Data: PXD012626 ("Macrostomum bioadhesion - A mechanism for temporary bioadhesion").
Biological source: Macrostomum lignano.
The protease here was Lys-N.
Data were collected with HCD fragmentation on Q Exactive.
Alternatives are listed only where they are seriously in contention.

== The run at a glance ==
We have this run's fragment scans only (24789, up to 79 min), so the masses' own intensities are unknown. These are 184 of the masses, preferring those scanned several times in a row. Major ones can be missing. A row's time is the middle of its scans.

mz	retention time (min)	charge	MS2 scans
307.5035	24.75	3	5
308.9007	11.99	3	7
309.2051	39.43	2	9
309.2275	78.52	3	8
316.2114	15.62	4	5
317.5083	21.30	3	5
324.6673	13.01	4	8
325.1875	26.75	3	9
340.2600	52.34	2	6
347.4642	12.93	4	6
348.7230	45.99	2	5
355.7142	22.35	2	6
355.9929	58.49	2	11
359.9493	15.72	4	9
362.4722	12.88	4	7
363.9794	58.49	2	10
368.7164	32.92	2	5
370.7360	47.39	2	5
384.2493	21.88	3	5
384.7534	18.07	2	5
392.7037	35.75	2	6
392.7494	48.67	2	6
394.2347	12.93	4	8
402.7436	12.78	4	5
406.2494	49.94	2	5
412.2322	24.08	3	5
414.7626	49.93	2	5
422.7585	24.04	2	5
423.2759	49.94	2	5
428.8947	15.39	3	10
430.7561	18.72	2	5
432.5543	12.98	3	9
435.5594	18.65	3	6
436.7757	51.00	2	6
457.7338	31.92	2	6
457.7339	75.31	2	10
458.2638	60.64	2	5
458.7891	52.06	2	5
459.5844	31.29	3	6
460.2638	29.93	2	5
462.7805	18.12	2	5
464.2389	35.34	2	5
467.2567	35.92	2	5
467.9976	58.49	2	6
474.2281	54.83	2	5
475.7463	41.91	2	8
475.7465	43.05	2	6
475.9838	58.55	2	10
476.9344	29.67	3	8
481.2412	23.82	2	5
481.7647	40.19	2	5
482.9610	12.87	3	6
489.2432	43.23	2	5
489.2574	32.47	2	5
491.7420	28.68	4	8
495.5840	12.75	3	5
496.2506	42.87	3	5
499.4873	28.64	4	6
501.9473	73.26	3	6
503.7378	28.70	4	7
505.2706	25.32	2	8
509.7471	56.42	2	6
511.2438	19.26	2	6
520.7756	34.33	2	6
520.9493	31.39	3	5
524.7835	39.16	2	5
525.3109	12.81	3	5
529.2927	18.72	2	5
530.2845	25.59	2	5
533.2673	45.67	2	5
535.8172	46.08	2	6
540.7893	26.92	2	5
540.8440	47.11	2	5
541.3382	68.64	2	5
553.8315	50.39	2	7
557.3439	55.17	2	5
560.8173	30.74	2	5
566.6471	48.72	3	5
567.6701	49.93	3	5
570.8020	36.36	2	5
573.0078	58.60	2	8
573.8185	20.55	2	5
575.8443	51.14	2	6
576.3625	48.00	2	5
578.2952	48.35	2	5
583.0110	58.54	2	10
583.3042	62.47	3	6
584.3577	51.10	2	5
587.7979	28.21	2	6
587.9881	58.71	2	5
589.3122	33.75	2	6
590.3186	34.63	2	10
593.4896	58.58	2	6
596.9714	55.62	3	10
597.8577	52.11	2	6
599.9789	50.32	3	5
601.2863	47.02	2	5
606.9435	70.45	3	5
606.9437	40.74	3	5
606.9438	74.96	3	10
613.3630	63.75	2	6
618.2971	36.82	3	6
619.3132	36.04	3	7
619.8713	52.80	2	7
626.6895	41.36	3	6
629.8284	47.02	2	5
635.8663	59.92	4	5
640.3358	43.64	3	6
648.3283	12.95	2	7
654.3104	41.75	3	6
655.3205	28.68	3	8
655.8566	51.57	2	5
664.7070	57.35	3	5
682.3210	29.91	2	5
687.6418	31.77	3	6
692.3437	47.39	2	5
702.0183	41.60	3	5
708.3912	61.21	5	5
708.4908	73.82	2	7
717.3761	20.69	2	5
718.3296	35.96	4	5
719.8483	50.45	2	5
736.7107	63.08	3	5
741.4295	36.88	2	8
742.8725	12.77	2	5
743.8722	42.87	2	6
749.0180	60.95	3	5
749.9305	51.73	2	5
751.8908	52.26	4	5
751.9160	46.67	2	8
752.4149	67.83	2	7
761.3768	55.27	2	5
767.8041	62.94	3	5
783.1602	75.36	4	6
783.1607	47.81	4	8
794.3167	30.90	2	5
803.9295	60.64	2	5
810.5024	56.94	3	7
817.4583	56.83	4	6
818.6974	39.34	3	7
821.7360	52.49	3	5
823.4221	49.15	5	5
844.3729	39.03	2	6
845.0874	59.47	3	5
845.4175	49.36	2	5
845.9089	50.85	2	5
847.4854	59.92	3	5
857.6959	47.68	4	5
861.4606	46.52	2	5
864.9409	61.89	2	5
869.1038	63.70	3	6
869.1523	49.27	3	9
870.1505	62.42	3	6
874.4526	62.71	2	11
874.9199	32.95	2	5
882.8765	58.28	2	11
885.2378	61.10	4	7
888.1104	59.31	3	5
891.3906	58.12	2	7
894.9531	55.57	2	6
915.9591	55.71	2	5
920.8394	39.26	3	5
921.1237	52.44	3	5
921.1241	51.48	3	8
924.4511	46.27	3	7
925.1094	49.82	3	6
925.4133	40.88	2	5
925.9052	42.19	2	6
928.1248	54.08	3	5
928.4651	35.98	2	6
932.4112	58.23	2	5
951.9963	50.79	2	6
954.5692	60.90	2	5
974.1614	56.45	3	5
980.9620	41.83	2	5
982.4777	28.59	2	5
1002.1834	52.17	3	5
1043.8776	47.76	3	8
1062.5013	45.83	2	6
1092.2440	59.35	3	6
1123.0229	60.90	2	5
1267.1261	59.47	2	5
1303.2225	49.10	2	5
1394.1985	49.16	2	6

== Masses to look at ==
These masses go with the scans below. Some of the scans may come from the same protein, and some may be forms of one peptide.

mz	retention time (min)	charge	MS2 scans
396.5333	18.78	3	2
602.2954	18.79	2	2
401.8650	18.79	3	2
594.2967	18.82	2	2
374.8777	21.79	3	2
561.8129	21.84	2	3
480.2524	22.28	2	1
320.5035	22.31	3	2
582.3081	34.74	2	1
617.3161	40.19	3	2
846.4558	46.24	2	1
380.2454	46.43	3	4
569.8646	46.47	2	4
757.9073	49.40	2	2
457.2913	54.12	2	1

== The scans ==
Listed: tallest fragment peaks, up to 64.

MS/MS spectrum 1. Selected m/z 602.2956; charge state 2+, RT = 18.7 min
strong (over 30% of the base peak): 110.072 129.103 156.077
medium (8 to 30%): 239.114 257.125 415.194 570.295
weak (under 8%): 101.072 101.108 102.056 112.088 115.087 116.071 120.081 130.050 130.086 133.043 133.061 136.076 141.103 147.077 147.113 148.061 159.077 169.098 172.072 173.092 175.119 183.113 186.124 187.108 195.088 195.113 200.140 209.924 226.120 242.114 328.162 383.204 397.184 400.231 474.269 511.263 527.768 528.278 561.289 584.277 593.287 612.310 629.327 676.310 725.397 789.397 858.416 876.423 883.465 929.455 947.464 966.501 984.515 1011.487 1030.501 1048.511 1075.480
What it could be: {"KGGGM(ox)QTISATH": "99%"}
Labelled peaks:
mz,ion
156.077,y_1
257.125,y_2
328.162,y_3
415.194,y_4
528.278,y_5
629.327,y_6
1075.480,y_11
186.124,b_2
676.310,b_7
789.397,b_8
876.423,b_9
947.464,b_10
1048.511,b_11
239.114,y_2-18
397.184,y_4-18
1011.487,y_11-64
169.098,b_2-17
226.120,b_3-17
383.204,b_5-64
511.263,b_6-64
612.310,b_7-64
725.397,b_8-64
858.416,b_9-18
883.465,b_10-64
929.455,b_10-18
984.515,b_11-64
1030.501,b_11-18
101.108,a_1
570.295,parent-64(2+)
593.287,parent-18(2+)
159.077,SA internal
172.072,GGG internal
173.092,AT internal
101.072,imm(Q)
110.072,imm(H)

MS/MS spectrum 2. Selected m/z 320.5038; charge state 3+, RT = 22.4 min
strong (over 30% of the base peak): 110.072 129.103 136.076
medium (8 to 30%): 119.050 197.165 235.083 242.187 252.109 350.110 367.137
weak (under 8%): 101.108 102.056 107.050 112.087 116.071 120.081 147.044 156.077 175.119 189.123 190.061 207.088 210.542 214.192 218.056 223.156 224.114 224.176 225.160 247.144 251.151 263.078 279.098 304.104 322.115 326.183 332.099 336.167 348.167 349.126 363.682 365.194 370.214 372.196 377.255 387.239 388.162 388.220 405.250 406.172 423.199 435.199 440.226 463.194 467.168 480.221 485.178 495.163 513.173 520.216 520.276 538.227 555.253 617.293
What it could be: {"KLYDNHLG": "99%"}
Labelled peaks:
mz,ion
189.123,y_2
326.183,y_3
440.226,y_4
555.253,y_5
242.187,b_2
405.250,b_3
520.276,b_4
423.199,y_4-17
538.227,y_5-17
224.176,b_2-18
225.160,b_2-17
387.239,b_3-18
388.220,b_3-17
617.293,b_5-17
101.108,a_1
214.192,a_2
377.255,a_3
223.156,HL-28 internal
224.114,NH-28 internal
251.151,HL internal
252.109,NH internal
279.098,YD internal
365.194,NHL internal
367.137,DNH internal
480.221,DNHL internal
110.072,imm(H)
136.076,imm(Y)

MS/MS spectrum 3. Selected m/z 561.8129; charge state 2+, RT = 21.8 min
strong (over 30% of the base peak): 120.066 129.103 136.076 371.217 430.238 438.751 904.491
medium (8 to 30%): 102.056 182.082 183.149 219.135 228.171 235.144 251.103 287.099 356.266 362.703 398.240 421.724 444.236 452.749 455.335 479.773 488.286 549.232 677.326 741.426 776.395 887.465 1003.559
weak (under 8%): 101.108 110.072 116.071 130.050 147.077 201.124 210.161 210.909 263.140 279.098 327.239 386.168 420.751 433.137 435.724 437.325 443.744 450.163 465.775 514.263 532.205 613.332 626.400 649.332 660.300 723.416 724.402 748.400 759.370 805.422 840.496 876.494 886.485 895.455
What it could be: {"KVKVGNDYVT": "99%"}
Labelled peaks:
mz,ion
120.066,y_1
219.135,y_2
895.455,y_8
228.171,b_2
356.266,b_3
455.335,b_4
626.400,b_6
741.426,b_7
371.217,b_7(2+)
904.491,b_8
452.749,b_8(2+)
1003.559,b_9
102.056,y_1-18
201.124,y_2-18
210.161,b_2-18
437.325,b_4-18
723.416,b_7-18
724.402,b_7-17
362.703,b_7-17(2+)
886.485,b_8-18
887.465,b_8-17
443.744,b_8-18(2+)
444.236,b_8-17(2+)
101.108,a_1
876.494,a_8
235.144,YV-28 internal
251.103,DY-28 internal
263.140,YV internal
279.098,DY internal
287.099,GND internal
327.239,VKV internal
386.168,VGND internal
450.163,GNDY internal
136.076,imm(Y)

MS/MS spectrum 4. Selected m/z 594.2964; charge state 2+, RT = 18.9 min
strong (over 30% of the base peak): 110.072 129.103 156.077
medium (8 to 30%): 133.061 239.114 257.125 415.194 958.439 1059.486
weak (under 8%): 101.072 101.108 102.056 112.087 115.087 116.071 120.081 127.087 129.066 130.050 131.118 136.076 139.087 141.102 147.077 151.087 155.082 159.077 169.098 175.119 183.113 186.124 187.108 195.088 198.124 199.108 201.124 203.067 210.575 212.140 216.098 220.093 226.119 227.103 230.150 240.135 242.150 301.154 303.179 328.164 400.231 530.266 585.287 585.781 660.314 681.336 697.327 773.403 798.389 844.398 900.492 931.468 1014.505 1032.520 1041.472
Relative to scan 1, this peptide measures about 16.00 Da lighter. Shared peaks include scan 1's b_2, y_1, y_2, y_3 and y_4. Shifted by that mass: that scan's b_7 to 660.314, b_8 to 773.403, b_10 to 931.468, b_11 to 1032.520, y_11 to 1059.486.
What it could be: {"KGGGMQTISATH": "99%"}
Labelled peaks:
mz,ion
156.077,y_1
257.125,y_2
328.164,y_3
415.194,y_4
1059.486,y_11
186.124,b_2
660.314,b_7
773.403,b_8
931.468,b_10
1032.520,b_11
239.114,y_2-18
1041.472,y_11-18
169.098,b_2-17
226.119,b_3-17
1014.505,b_11-18
101.108,a_1
585.287,parent-18(2+)
585.781,parent-17(2+)
159.077,SA internal
183.113,IS-18 internal
201.124,IS internal
101.072,imm(Q)
110.072,imm(H)

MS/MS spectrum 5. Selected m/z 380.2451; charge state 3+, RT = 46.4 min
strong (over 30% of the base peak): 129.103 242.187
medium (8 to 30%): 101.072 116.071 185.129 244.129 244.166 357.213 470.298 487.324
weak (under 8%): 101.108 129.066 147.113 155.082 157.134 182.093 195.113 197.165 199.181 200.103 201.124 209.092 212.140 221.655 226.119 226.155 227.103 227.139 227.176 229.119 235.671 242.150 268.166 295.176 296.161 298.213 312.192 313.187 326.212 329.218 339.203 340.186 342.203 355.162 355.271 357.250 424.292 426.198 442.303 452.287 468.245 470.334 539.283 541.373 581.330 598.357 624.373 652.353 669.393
What it could be: {"KDLLQAILKP": "99%"}
Labelled peaks:
mz,ion
116.071,y_1
244.166,y_2
357.250,y_3
470.334,y_4
235.671,y_4(2+)
541.373,y_5
244.129,b_2
357.213,b_3
470.298,b_4
598.357,b_5
669.393,b_6
226.155,y_2-18
227.139,y_2-17
226.119,b_2-18
227.103,b_2-17
339.203,b_3-18
340.186,b_3-17
452.287,b_4-18
581.330,b_5-17
101.108,a_1
329.218,a_3
442.303,a_4
298.213,AIL internal
313.187,LQA internal
342.203,DLL internal
355.271,ILK internal
101.072,imm(Q)

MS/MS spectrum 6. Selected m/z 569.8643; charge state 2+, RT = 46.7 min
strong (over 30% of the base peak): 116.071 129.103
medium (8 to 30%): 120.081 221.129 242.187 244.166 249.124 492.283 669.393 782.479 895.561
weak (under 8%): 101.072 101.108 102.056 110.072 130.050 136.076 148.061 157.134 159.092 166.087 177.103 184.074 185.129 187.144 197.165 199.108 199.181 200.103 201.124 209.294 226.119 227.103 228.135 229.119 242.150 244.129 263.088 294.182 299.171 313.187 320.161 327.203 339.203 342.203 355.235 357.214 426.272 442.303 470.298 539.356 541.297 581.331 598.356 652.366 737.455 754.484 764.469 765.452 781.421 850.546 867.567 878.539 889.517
The same neutral mass as scan 5, in a different charge state and at about the same time. Shared peaks include that scan's b_2, b_3, b_4, b_5, b_6, y_1 and y_2.
What it could be: {"KDLLQAILKP": "99%"}
Labelled peaks:
mz,ion
116.071,y_1
244.166,y_2
244.129,b_2
357.214,b_3
470.298,b_4
598.356,b_5
669.393,b_6
782.479,b_7
895.561,b_8
226.119,b_2-18
227.103,b_2-17
339.203,b_3-18
581.331,b_5-17
652.366,b_6-17
764.469,b_7-18
765.452,b_7-17
878.539,b_8-17
101.108,a_1
442.303,a_4
754.484,a_7
867.567,a_8
313.187,LQA internal
342.203,DLL internal
355.235,LLQ internal
426.272,LLQA internal
101.072,imm(Q)

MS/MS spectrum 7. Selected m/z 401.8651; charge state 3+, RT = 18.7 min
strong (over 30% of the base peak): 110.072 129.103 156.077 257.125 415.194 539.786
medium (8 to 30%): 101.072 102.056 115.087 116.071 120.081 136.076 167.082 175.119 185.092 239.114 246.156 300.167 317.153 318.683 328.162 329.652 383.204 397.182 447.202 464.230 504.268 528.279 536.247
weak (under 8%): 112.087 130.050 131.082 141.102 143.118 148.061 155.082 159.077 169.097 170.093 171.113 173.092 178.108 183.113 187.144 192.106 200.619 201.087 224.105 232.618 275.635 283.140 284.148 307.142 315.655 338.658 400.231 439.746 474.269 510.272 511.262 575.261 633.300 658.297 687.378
The same neutral mass as scan 1, in a different charge state and at about the same time. Recurring here: that scan's y_1, y_2, y_3, y_4 and y_5.
What it could be: {"KGGGM(ox)QTISATH": "99%"}
Labelled peaks:
mz,ion
156.077,y_1
257.125,y_2
328.162,y_3
415.194,y_4
528.279,y_5
300.167,b_4
447.202,b_5
224.105,b_5(2+)
575.261,b_6
338.658,b_7(2+)
239.114,y_2-18
397.182,y_4-18
510.272,y_5-18
169.097,b_2-17
283.140,b_4-17
383.204,b_5-64
511.262,b_6-64
658.297,b_7-18
329.652,b_7-18(2+)
131.082,SA-28 internal
155.082,AT-18 internal
159.077,SA internal
173.092,AT internal
101.072,imm(Q)
110.072,imm(H)

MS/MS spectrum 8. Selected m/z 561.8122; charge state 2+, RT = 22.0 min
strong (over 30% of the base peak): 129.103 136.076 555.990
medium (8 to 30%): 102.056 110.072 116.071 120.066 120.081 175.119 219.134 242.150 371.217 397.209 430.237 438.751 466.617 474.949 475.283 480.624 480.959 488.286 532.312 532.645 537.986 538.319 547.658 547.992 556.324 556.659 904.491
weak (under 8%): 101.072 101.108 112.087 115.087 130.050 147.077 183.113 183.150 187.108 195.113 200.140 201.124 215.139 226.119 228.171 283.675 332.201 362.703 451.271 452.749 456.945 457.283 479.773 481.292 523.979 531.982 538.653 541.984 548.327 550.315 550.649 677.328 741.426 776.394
The same precursor as scan 3 and at about the same time. The peaks in common include scan 3's b_2, b_7, b_7(2+), b_8, b_8(2+), y_1 and y_2.
What it could be: {"KVKVGNDYVT": "90%"}
Labelled peaks:
mz,ion
120.066,y_1
219.134,y_2
228.171,b_2
741.426,b_7
371.217,b_7(2+)
904.491,b_8
452.749,b_8(2+)
102.056,y_1-18
201.124,y_2-18
362.703,b_7-17(2+)
101.108,a_1
136.076,imm(Y)

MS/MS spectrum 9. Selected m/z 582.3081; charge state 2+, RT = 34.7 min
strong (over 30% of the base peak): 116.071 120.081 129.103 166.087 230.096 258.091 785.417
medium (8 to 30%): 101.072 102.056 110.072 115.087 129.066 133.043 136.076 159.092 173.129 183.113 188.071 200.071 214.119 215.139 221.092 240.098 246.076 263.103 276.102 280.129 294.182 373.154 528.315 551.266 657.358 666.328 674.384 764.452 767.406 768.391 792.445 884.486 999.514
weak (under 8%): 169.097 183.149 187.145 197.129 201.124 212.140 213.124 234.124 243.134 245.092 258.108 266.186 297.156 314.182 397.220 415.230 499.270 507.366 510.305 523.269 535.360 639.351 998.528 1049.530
What it could be: {"KGQTLEQVNF": "99%"}
Labelled peaks:
mz,ion
166.087,y_1
280.129,y_2
314.182,b_3
415.230,b_4
528.315,b_5
657.358,b_6
785.417,b_7
884.486,b_8
998.528,b_9
263.103,y_2-17
169.097,b_2-17
297.156,b_3-17
397.220,b_4-18
510.305,b_5-18
639.351,b_6-18
767.406,b_7-18
768.391,b_7-17
101.072,imm(Q)
102.056,imm(E)
120.081,imm(F)

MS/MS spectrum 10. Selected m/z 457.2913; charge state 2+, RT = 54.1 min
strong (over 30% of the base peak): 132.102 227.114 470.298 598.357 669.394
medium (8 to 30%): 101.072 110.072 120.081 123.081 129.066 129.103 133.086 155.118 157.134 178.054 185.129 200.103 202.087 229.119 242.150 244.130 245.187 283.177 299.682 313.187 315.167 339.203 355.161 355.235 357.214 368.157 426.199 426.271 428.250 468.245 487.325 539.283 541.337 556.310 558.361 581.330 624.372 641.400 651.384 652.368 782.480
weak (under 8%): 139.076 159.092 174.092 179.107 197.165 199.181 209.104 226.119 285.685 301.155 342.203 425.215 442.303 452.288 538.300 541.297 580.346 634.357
Compared with scan 5, this peptide measures about 225.15 Da lighter. The peaks in common include that scan's b_2, b_3, b_4, b_5 and b_6. Shifted by that mass: that scan's y_3 to 132.102 (y_1 here), y_4 to 245.187 (y_2 here).
What it could be: {"KDLLQAIL": "99%"}
Labelled peaks:
mz,ion
132.102,y_1
245.187,y_2
244.130,b_2
357.214,b_3
470.298,b_4
598.357,b_5
299.682,b_5(2+)
669.394,b_6
782.480,b_7
426.271,y_4-18
226.119,b_2-18
339.203,b_3-18
452.288,b_4-18
580.346,b_5-18
581.330,b_5-17
651.384,b_6-18
652.368,b_6-17
442.303,a_4
641.400,a_6
157.134,AI-28 internal
185.129,AI internal
200.103,QA internal
229.119,DL internal
242.150,LQ internal
313.187,LQA internal
342.203,DLL internal
355.235,LLQ internal
101.072,imm(Q)

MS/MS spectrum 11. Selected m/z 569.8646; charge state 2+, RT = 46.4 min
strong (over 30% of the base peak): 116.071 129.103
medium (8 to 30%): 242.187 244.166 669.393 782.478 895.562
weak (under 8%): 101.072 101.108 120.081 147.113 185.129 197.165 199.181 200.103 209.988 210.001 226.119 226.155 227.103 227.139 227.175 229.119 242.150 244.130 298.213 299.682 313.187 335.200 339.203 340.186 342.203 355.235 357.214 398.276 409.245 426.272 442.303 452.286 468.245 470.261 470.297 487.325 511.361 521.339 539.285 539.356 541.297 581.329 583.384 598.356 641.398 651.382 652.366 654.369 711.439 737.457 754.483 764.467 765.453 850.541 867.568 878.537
Same precursor as scan 6 and at about the same time. Shared peaks include that scan's b_3, b_4, b_5, b_6, b_7, b_8, y_1 and y_2.
What it could be: {"KDLLQAILKP": "99%"}
Labelled peaks:
mz,ion
116.071,y_1
244.166,y_2
244.130,b_2
357.214,b_3
470.297,b_4
598.356,b_5
299.682,b_5(2+)
669.393,b_6
335.200,b_6(2+)
782.478,b_7
895.562,b_8
226.155,y_2-18
227.139,y_2-17
226.119,b_2-18
227.103,b_2-17
339.203,b_3-18
340.186,b_3-17
452.286,b_4-18
581.329,b_5-17
651.382,b_6-18
652.366,b_6-17
764.467,b_7-18
765.453,b_7-17
878.537,b_8-17
101.108,a_1
442.303,a_4
641.398,a_6
754.483,a_7
867.568,a_8
185.129,AI internal
199.181,LL-28 internal
200.103,QA internal
227.175,LL internal
229.119,DL internal
242.150,LQ internal
242.187,LK internal
298.213,AIL internal
313.187,LQA internal
342.203,DLL internal
355.235,LLQ internal
426.272,LLQA internal
470.261,DLLQ internal
101.072,imm(Q)

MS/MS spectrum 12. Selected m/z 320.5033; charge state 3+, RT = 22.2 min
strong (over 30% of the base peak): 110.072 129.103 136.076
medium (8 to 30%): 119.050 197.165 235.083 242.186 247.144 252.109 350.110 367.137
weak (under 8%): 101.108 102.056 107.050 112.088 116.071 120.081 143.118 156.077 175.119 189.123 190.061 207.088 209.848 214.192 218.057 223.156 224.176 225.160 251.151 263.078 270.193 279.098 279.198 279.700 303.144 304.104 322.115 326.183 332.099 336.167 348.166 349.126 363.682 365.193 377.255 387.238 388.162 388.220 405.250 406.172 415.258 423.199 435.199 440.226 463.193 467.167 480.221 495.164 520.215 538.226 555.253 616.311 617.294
Same precursor as scan 2 and at about the same time. Recurring here: that scan's b_2, b_3, y_2, y_3, y_4 and y_5.
What it could be: {"KLYDNHLG": "99%"}
Labelled peaks:
mz,ion
189.123,y_2
326.183,y_3
440.226,y_4
555.253,y_5
242.186,b_2
405.250,b_3
423.199,y_4-17
538.226,y_5-17
224.176,b_2-18
225.160,b_2-17
387.238,b_3-18
388.220,b_3-17
616.311,b_5-18
617.294,b_5-17
101.108,a_1
214.192,a_2
377.255,a_3
223.156,HL-28 internal
251.151,HL internal
252.109,NH internal
279.098,YD internal
365.193,NHL internal
367.137,DNH internal
480.221,DNHL internal
110.072,imm(H)
136.076,imm(Y)

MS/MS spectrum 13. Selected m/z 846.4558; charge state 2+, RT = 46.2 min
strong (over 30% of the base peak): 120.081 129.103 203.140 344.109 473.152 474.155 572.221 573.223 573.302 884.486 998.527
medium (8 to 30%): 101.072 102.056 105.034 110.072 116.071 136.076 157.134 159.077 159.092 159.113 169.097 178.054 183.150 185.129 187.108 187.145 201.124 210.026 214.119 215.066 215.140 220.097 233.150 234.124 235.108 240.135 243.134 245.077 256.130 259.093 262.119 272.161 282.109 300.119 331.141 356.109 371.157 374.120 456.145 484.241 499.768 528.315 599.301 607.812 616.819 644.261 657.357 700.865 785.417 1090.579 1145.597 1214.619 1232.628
Against scan 9, the neutral mass is about 528.30 Da heavier. The peaks in common include scan 9's b_5, b_6, b_7, b_8 and b_9.
What it could be: {"KGQTLEQVNFSVSALA": "99%"}
Labelled peaks:
mz,ion
203.140,y_2
528.315,b_5
657.357,b_6
785.417,b_7
884.486,b_8
998.527,b_9
499.768,b_9(2+)
1145.597,b_10
573.302,b_10(2+)
1232.628,b_11
616.819,b_11(2+)
185.129,y_2-18
169.097,b_2-17
1214.619,b_11-18
607.812,b_11-18(2+)
700.865,b_13-18(2+)
272.161,SAL internal
101.072,imm(Q)
102.056,imm(E)
120.081,imm(F)

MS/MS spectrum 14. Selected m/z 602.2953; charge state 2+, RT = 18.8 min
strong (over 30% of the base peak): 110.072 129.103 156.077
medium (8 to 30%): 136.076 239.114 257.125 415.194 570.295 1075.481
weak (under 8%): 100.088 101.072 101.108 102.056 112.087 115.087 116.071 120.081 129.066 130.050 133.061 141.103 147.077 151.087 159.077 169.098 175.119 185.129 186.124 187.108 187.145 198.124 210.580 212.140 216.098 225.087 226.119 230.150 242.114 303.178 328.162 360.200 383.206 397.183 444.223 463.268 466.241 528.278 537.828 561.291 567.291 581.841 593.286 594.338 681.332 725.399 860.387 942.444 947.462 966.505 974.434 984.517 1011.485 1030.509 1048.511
Same precursor as scan 1 and at about the same time. Recurring here: that scan's b_10, b_11, y_1, y_2, y_3, y_4, y_5 and y_11.
What it could be: {"KGGGM(ox)QTISATH": "99%"}
Labelled peaks:
mz,ion
156.077,y_1
257.125,y_2
328.162,y_3
415.194,y_4
528.278,y_5
1075.481,y_11
186.124,b_2
947.462,b_10
1048.511,b_11
239.114,y_2-18
397.183,y_4-18
1011.485,y_11-64
169.098,b_2-17
226.119,b_3-17
383.206,b_5-64
725.399,b_8-64
984.517,b_11-64
1030.509,b_11-18
101.108,a_1
570.295,parent-64(2+)
593.286,parent-18(2+)
159.077,SA internal
101.072,imm(Q)
110.072,imm(H)

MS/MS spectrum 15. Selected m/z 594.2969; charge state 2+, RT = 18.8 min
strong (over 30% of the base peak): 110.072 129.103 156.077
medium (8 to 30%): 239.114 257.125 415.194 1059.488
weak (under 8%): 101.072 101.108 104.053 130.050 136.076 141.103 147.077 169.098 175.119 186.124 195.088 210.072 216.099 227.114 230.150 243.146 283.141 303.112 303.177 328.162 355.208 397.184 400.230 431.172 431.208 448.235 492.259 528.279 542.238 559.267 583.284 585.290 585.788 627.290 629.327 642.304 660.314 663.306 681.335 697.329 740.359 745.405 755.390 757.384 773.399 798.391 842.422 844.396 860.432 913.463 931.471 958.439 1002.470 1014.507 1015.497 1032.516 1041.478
The same precursor as scan 4 and at about the same time. Recurring here: scan 4's b_8, b_10, b_11, y_1, y_2, y_3, y_4 and y_11.
What it could be: {"KGGGMQTISATH": "99%"}
Labelled peaks:
mz,ion
156.077,y_1
257.125,y_2
328.162,y_3
415.194,y_4
528.279,y_5
629.327,y_6
757.384,y_7
1002.470,y_10
1059.488,y_11
186.124,b_2
243.146,b_3
431.208,b_5
559.267,b_6
660.314,b_7
773.399,b_8
860.432,b_9
931.471,b_10
1032.516,b_11
239.114,y_2-18
397.184,y_4-18
740.359,y_7-17
1041.478,y_11-18
169.098,b_2-17
283.141,b_4-17
542.238,b_6-17
642.304,b_7-18
755.390,b_8-18
842.422,b_9-18
913.463,b_10-18
1014.507,b_11-18
1015.497,b_11-17
101.108,a_1
745.405,a_8
585.290,parent-18(2+)
585.788,parent-17(2+)
303.112,GGGM internal
101.072,imm(Q)
104.053,imm(M)
110.072,imm(H)

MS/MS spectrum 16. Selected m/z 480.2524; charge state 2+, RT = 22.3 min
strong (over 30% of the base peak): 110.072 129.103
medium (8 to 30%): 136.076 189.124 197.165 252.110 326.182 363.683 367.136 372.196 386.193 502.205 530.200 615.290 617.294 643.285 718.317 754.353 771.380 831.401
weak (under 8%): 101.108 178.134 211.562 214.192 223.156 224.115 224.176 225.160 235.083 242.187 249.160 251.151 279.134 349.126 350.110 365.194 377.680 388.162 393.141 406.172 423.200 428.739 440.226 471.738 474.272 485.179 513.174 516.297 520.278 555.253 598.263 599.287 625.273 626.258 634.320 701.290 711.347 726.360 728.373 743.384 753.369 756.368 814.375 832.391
The same neutral mass as scan 2, at another charge and at about the same time. Recurring here: that scan's b_2, b_4, y_2, y_3, y_4 and y_5.
What it could be: {"KLYDNHLG": "99%"}
Labelled peaks:
mz,ion
189.124,y_2
326.182,y_3
440.226,y_4
555.253,y_5
718.317,y_6
831.401,y_7
242.187,b_2
520.278,b_4
634.320,b_5
771.380,b_6
386.193,b_6(2+)
423.200,y_4-17
701.290,y_6-17
814.375,y_7-17
224.176,b_2-18
225.160,b_2-17
617.294,b_5-17
753.369,b_6-18
754.353,b_6-17
377.680,b_6-17(2+)
101.108,a_1
214.192,a_2
743.384,a_6
471.738,parent-17(2+)
223.156,HL-28 internal
224.115,NH-28 internal
251.151,HL internal
252.110,NH internal
365.194,NHL internal
367.136,DNH internal
393.141,YDN internal
530.200,YDNH internal
110.072,imm(H)
136.076,imm(Y)

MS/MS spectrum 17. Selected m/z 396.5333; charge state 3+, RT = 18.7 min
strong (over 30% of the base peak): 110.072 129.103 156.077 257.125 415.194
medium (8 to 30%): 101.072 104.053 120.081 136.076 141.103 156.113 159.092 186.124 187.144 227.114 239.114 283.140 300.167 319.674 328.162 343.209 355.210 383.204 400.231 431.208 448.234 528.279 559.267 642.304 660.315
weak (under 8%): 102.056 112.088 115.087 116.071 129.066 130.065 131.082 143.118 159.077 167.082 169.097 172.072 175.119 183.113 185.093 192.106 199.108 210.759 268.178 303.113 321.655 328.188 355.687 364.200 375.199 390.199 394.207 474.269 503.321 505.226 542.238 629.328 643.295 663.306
Same neutral mass as scan 4, in a different charge state and at about the same time. The peaks in common include that scan's b_2, b_7, y_1, y_2, y_3 and y_4.
What it could be: {"KGGGMQTISATH": "99%"}
Labelled peaks:
mz,ion
156.077,y_1
257.125,y_2
129.066,y_2(2+)
328.162,y_3
415.194,y_4
528.279,y_5
629.328,y_6
186.124,b_2
300.167,b_4
431.208,b_5
559.267,b_6
660.315,b_7
239.114,y_2-18
169.097,b_2-17
283.140,b_4-17
542.238,b_6-17
642.304,b_7-18
321.655,b_7-18(2+)
131.082,SA-28 internal
159.077,SA internal
172.072,GGG internal
303.113,GGGM internal
101.072,imm(Q)
104.053,imm(M)
110.072,imm(H)

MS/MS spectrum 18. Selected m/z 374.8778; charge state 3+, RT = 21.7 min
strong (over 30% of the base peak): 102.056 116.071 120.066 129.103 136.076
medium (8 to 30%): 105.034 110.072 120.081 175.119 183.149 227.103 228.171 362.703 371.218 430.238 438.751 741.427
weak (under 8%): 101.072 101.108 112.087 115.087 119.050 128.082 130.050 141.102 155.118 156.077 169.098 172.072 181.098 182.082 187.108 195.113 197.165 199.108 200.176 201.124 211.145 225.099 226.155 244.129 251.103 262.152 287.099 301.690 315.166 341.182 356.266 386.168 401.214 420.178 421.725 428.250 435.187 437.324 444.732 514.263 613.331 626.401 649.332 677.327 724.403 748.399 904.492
Same neutral mass as scan 3, at another charge and at about the same time. Shared peaks include that scan's b_2, b_3, b_6, b_7, b_7(2+), b_8 and y_1.
What it could be: {"KVKVGNDYVT": "99%"}
Labelled peaks:
mz,ion
120.066,y_1
228.171,b_2
356.266,b_3
626.401,b_6
741.427,b_7
371.218,b_7(2+)
904.492,b_8
102.056,y_1-18
201.124,y_2-18
211.145,b_2-17
437.324,b_4-18
724.403,b_7-17
362.703,b_7-17(2+)
101.108,a_1
200.176,a_2
172.072,GN internal
287.099,GND internal
386.168,VGND internal
136.076,imm(Y)

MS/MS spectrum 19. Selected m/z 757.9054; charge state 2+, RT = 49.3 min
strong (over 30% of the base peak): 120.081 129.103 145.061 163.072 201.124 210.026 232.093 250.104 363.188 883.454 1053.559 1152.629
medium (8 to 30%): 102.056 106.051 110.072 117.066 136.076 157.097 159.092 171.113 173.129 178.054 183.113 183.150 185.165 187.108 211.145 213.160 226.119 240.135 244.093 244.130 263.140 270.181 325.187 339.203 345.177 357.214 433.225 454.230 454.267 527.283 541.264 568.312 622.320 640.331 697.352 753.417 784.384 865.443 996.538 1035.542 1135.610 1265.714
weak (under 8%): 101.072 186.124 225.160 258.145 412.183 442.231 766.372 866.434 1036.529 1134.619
What it could be: {"KDPLNESVIGVLSGS": "98%"}
Labelled peaks:
mz,ion
106.051,y_1
163.072,y_2
250.104,y_3
363.188,y_4
244.130,b_2
454.267,b_4
568.312,b_5
697.352,b_6
784.384,b_7
883.454,b_8
442.231,b_8(2+)
996.538,b_9
1053.559,b_10
527.283,b_10(2+)
1152.629,b_11
1265.714,b_12
145.061,y_2-18
232.093,y_3-18
345.177,y_4-18
226.119,b_2-18
766.372,b_7-18
865.443,b_8-18
866.434,b_8-17
433.225,b_8-18(2+)
1035.542,b_10-18
1036.529,b_10-17
1134.619,b_11-18
1135.610,b_11-17
129.103,GV-28 internal
157.097,GV internal
171.113,IG internal
173.129,LS-28 internal
183.113,LS-18 internal
183.150,PL-28 internal
185.165,VI-28 internal
187.108,SV internal
201.124,LS internal
211.145,PL internal
213.160,VI internal
240.135,LSG-18 internal
244.093,NE internal
258.145,LSG internal
270.181,VIG internal
325.187,PLN internal
357.214,SVIG internal
454.230,PLNE internal
541.264,PLNES internal
640.331,PLNESV internal
102.056,imm(E)

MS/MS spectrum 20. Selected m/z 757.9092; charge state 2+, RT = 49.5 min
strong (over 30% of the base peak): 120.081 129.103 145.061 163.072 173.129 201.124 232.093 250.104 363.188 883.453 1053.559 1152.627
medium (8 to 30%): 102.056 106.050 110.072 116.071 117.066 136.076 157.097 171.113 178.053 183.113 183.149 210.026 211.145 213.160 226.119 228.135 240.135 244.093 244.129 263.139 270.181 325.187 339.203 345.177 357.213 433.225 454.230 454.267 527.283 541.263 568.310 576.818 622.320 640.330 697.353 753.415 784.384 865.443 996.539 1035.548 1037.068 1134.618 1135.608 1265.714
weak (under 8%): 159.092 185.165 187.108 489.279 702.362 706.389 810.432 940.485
Same precursor as scan 19 and at about the same time. Recurring here: scan 19's b_10, b_10(2+), b_11, b_12, y_1, y_2, y_3 and y_4.
What it could be: {"KDPLNESVIGVLSGS": "98%"}
Labelled peaks:
mz,ion
106.050,y_1
163.072,y_2
250.104,y_3
363.188,y_4
244.129,b_2
454.267,b_4
568.310,b_5
697.353,b_6
784.384,b_7
883.453,b_8
996.539,b_9
1053.559,b_10
527.283,b_10(2+)
1152.627,b_11
576.818,b_11(2+)
1265.714,b_12
145.061,y_2-18
232.093,y_3-18
345.177,y_4-18
226.119,b_2-18
865.443,b_8-18
433.225,b_8-18(2+)
1035.548,b_10-18
1134.618,b_11-18
1135.608,b_11-17
129.103,GV-28 internal
157.097,GV internal
171.113,IG internal
173.129,LS-28 internal
183.113,LS-18 internal
183.149,PL-28 internal
185.165,VI-28 internal
187.108,SV internal
201.124,LS internal
211.145,PL internal
213.160,VI internal
228.135,LN internal
244.093,NE internal
270.181,VIG internal
325.187,PLN internal
357.213,SVIG internal
454.230,PLNE internal
541.263,PLNES internal
640.330,PLNESV internal
102.056,imm(E)

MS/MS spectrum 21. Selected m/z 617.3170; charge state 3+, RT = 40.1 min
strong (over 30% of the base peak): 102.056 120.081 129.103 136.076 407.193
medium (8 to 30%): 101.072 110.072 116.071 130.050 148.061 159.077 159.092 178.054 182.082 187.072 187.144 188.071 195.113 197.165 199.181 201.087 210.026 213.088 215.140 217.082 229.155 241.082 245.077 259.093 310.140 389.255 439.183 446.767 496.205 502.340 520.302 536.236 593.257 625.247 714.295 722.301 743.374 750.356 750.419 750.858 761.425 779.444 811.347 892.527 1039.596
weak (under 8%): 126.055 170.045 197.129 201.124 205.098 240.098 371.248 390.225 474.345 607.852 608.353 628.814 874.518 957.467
What it could be: {"KEHLVATLFPPPDEGEA": "90%"}
Labelled peaks:
mz,ion
714.295,y_7
811.347,y_8
779.444,b_7
390.225,b_7(2+)
892.527,b_8
446.767,b_8(2+)
1039.596,b_9
520.302,b_9(2+)
201.087,y_2-18
761.425,b_7-18
874.518,b_8-18
608.353,b_11-18(2+)
310.140,PPD internal
407.193,PPPD internal
439.183,PPDE internal
496.205,PPDEG internal
536.236,PPPDE internal
593.257,PPPDEG internal
625.247,PPDEGE internal
102.056,imm(E)
110.072,imm(H)
120.081,imm(F)

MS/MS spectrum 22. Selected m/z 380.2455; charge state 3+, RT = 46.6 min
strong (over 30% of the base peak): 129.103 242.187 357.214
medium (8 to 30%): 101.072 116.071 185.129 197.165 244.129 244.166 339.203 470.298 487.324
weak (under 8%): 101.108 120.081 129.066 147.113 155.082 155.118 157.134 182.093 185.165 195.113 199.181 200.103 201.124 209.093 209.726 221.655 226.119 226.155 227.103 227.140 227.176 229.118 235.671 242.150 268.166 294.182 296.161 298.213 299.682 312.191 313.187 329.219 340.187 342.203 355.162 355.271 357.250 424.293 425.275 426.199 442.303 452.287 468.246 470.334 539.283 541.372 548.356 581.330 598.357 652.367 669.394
Same neutral mass as scan 11, at another charge and at about the same time. Recurring here: scan 11's b_2, b_3, b_4, b_5, b_5(2+), b_6, y_1 and y_2.
What it could be: {"KDLLQAILKP": "99%"}
Labelled peaks:
mz,ion
116.071,y_1
244.166,y_2
357.250,y_3
470.334,y_4
235.671,y_4(2+)
541.372,y_5
244.129,b_2
357.214,b_3
470.298,b_4
598.357,b_5
299.682,b_5(2+)
669.394,b_6
226.155,y_2-18
227.140,y_2-17
226.119,b_2-18
227.103,b_2-17
339.203,b_3-18
340.187,b_3-17
452.287,b_4-18
581.330,b_5-17
652.367,b_6-17
101.108,a_1
329.219,a_3
442.303,a_4
298.213,AIL internal
313.187,LQA internal
342.203,DLL internal
355.271,ILK internal
101.072,imm(Q)

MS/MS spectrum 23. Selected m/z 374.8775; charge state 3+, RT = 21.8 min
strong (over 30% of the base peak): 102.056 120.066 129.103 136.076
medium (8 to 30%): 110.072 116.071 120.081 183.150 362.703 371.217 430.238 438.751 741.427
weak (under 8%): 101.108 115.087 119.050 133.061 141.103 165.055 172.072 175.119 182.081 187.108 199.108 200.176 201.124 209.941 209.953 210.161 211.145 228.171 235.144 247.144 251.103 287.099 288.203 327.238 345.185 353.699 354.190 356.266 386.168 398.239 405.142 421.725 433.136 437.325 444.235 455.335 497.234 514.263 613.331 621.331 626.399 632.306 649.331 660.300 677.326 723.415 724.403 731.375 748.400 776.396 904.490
The same neutral mass as scan 3, in a different charge state and at about the same time. Recurring here: scan 3's b_2, b_3, b_4, b_6, b_7, b_7(2+), b_8 and y_1.
What it could be: {"KVKVGNDYVT": "99%"}
Labelled peaks:
mz,ion
120.066,y_1
228.171,b_2
356.266,b_3
455.335,b_4
626.399,b_6
741.427,b_7
371.217,b_7(2+)
904.490,b_8
102.056,y_1-18
201.124,y_2-18
210.161,b_2-18
211.145,b_2-17
437.325,b_4-18
723.415,b_7-18
724.403,b_7-17
362.703,b_7-17(2+)
444.235,b_8-17(2+)
101.108,a_1
200.176,a_2
172.072,GN internal
287.099,GND internal
327.238,VKV internal
386.168,VGND internal
136.076,imm(Y)

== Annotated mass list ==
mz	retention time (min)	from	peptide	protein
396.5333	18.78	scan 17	KGGGMQTISATH	Paramyosin (A0A1I8JI03)
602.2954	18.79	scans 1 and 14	KGGGM(ox)QTISATH	Paramyosin (A0A1I8JI03)
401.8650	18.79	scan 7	KGGGM(ox)QTISATH	Paramyosin (A0A1I8JI03)
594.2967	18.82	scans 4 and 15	KGGGMQTISATH	Paramyosin (A0A1I8JI03)
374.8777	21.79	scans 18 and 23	KVKVGNDYVT	Paramyosin (A0A1I8JI03)
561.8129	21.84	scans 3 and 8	KVKVGNDYVT	Paramyosin (A0A1I8JI03)
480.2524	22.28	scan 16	KLYDNHLG	Paramyosin (A0A1I8JI03)
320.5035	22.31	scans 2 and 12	KLYDNHLG	Paramyosin (A0A1I8JI03)
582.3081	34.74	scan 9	KGQTLEQVNF	Paramyosin (A0A1I8JI03)
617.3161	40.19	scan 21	KEHLVATLFPPPDEGEA	Paramyosin (A0A1I8JI03)
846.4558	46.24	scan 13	KGQTLEQVNFSVSALA	Paramyosin (A0A1I8JI03)
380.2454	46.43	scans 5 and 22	KDLLQAILKP	Paramyosin (A0A1I8JI03)
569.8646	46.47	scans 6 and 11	KDLLQAILKP	Paramyosin (A0A1I8JI03)
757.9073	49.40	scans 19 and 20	KDPLNESVIGVLSGS	Paramyosin (A0A1I8JI03)
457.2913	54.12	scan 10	KDLLQAIL	Paramyosin (A0A1I8JI03)

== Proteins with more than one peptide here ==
- Scans 1, 2, 3, 4, 5, 6, 7, 8, 9, 10, 11, 12, 13, 14, 15, 16, 17, 18, 19, 20, 21, 22 and 23: 9 peptides of Paramyosin (A0A1I8JI03). These scans cover residues 423-458, 581-588, 629-660 and 667-678 of its 1988 residues.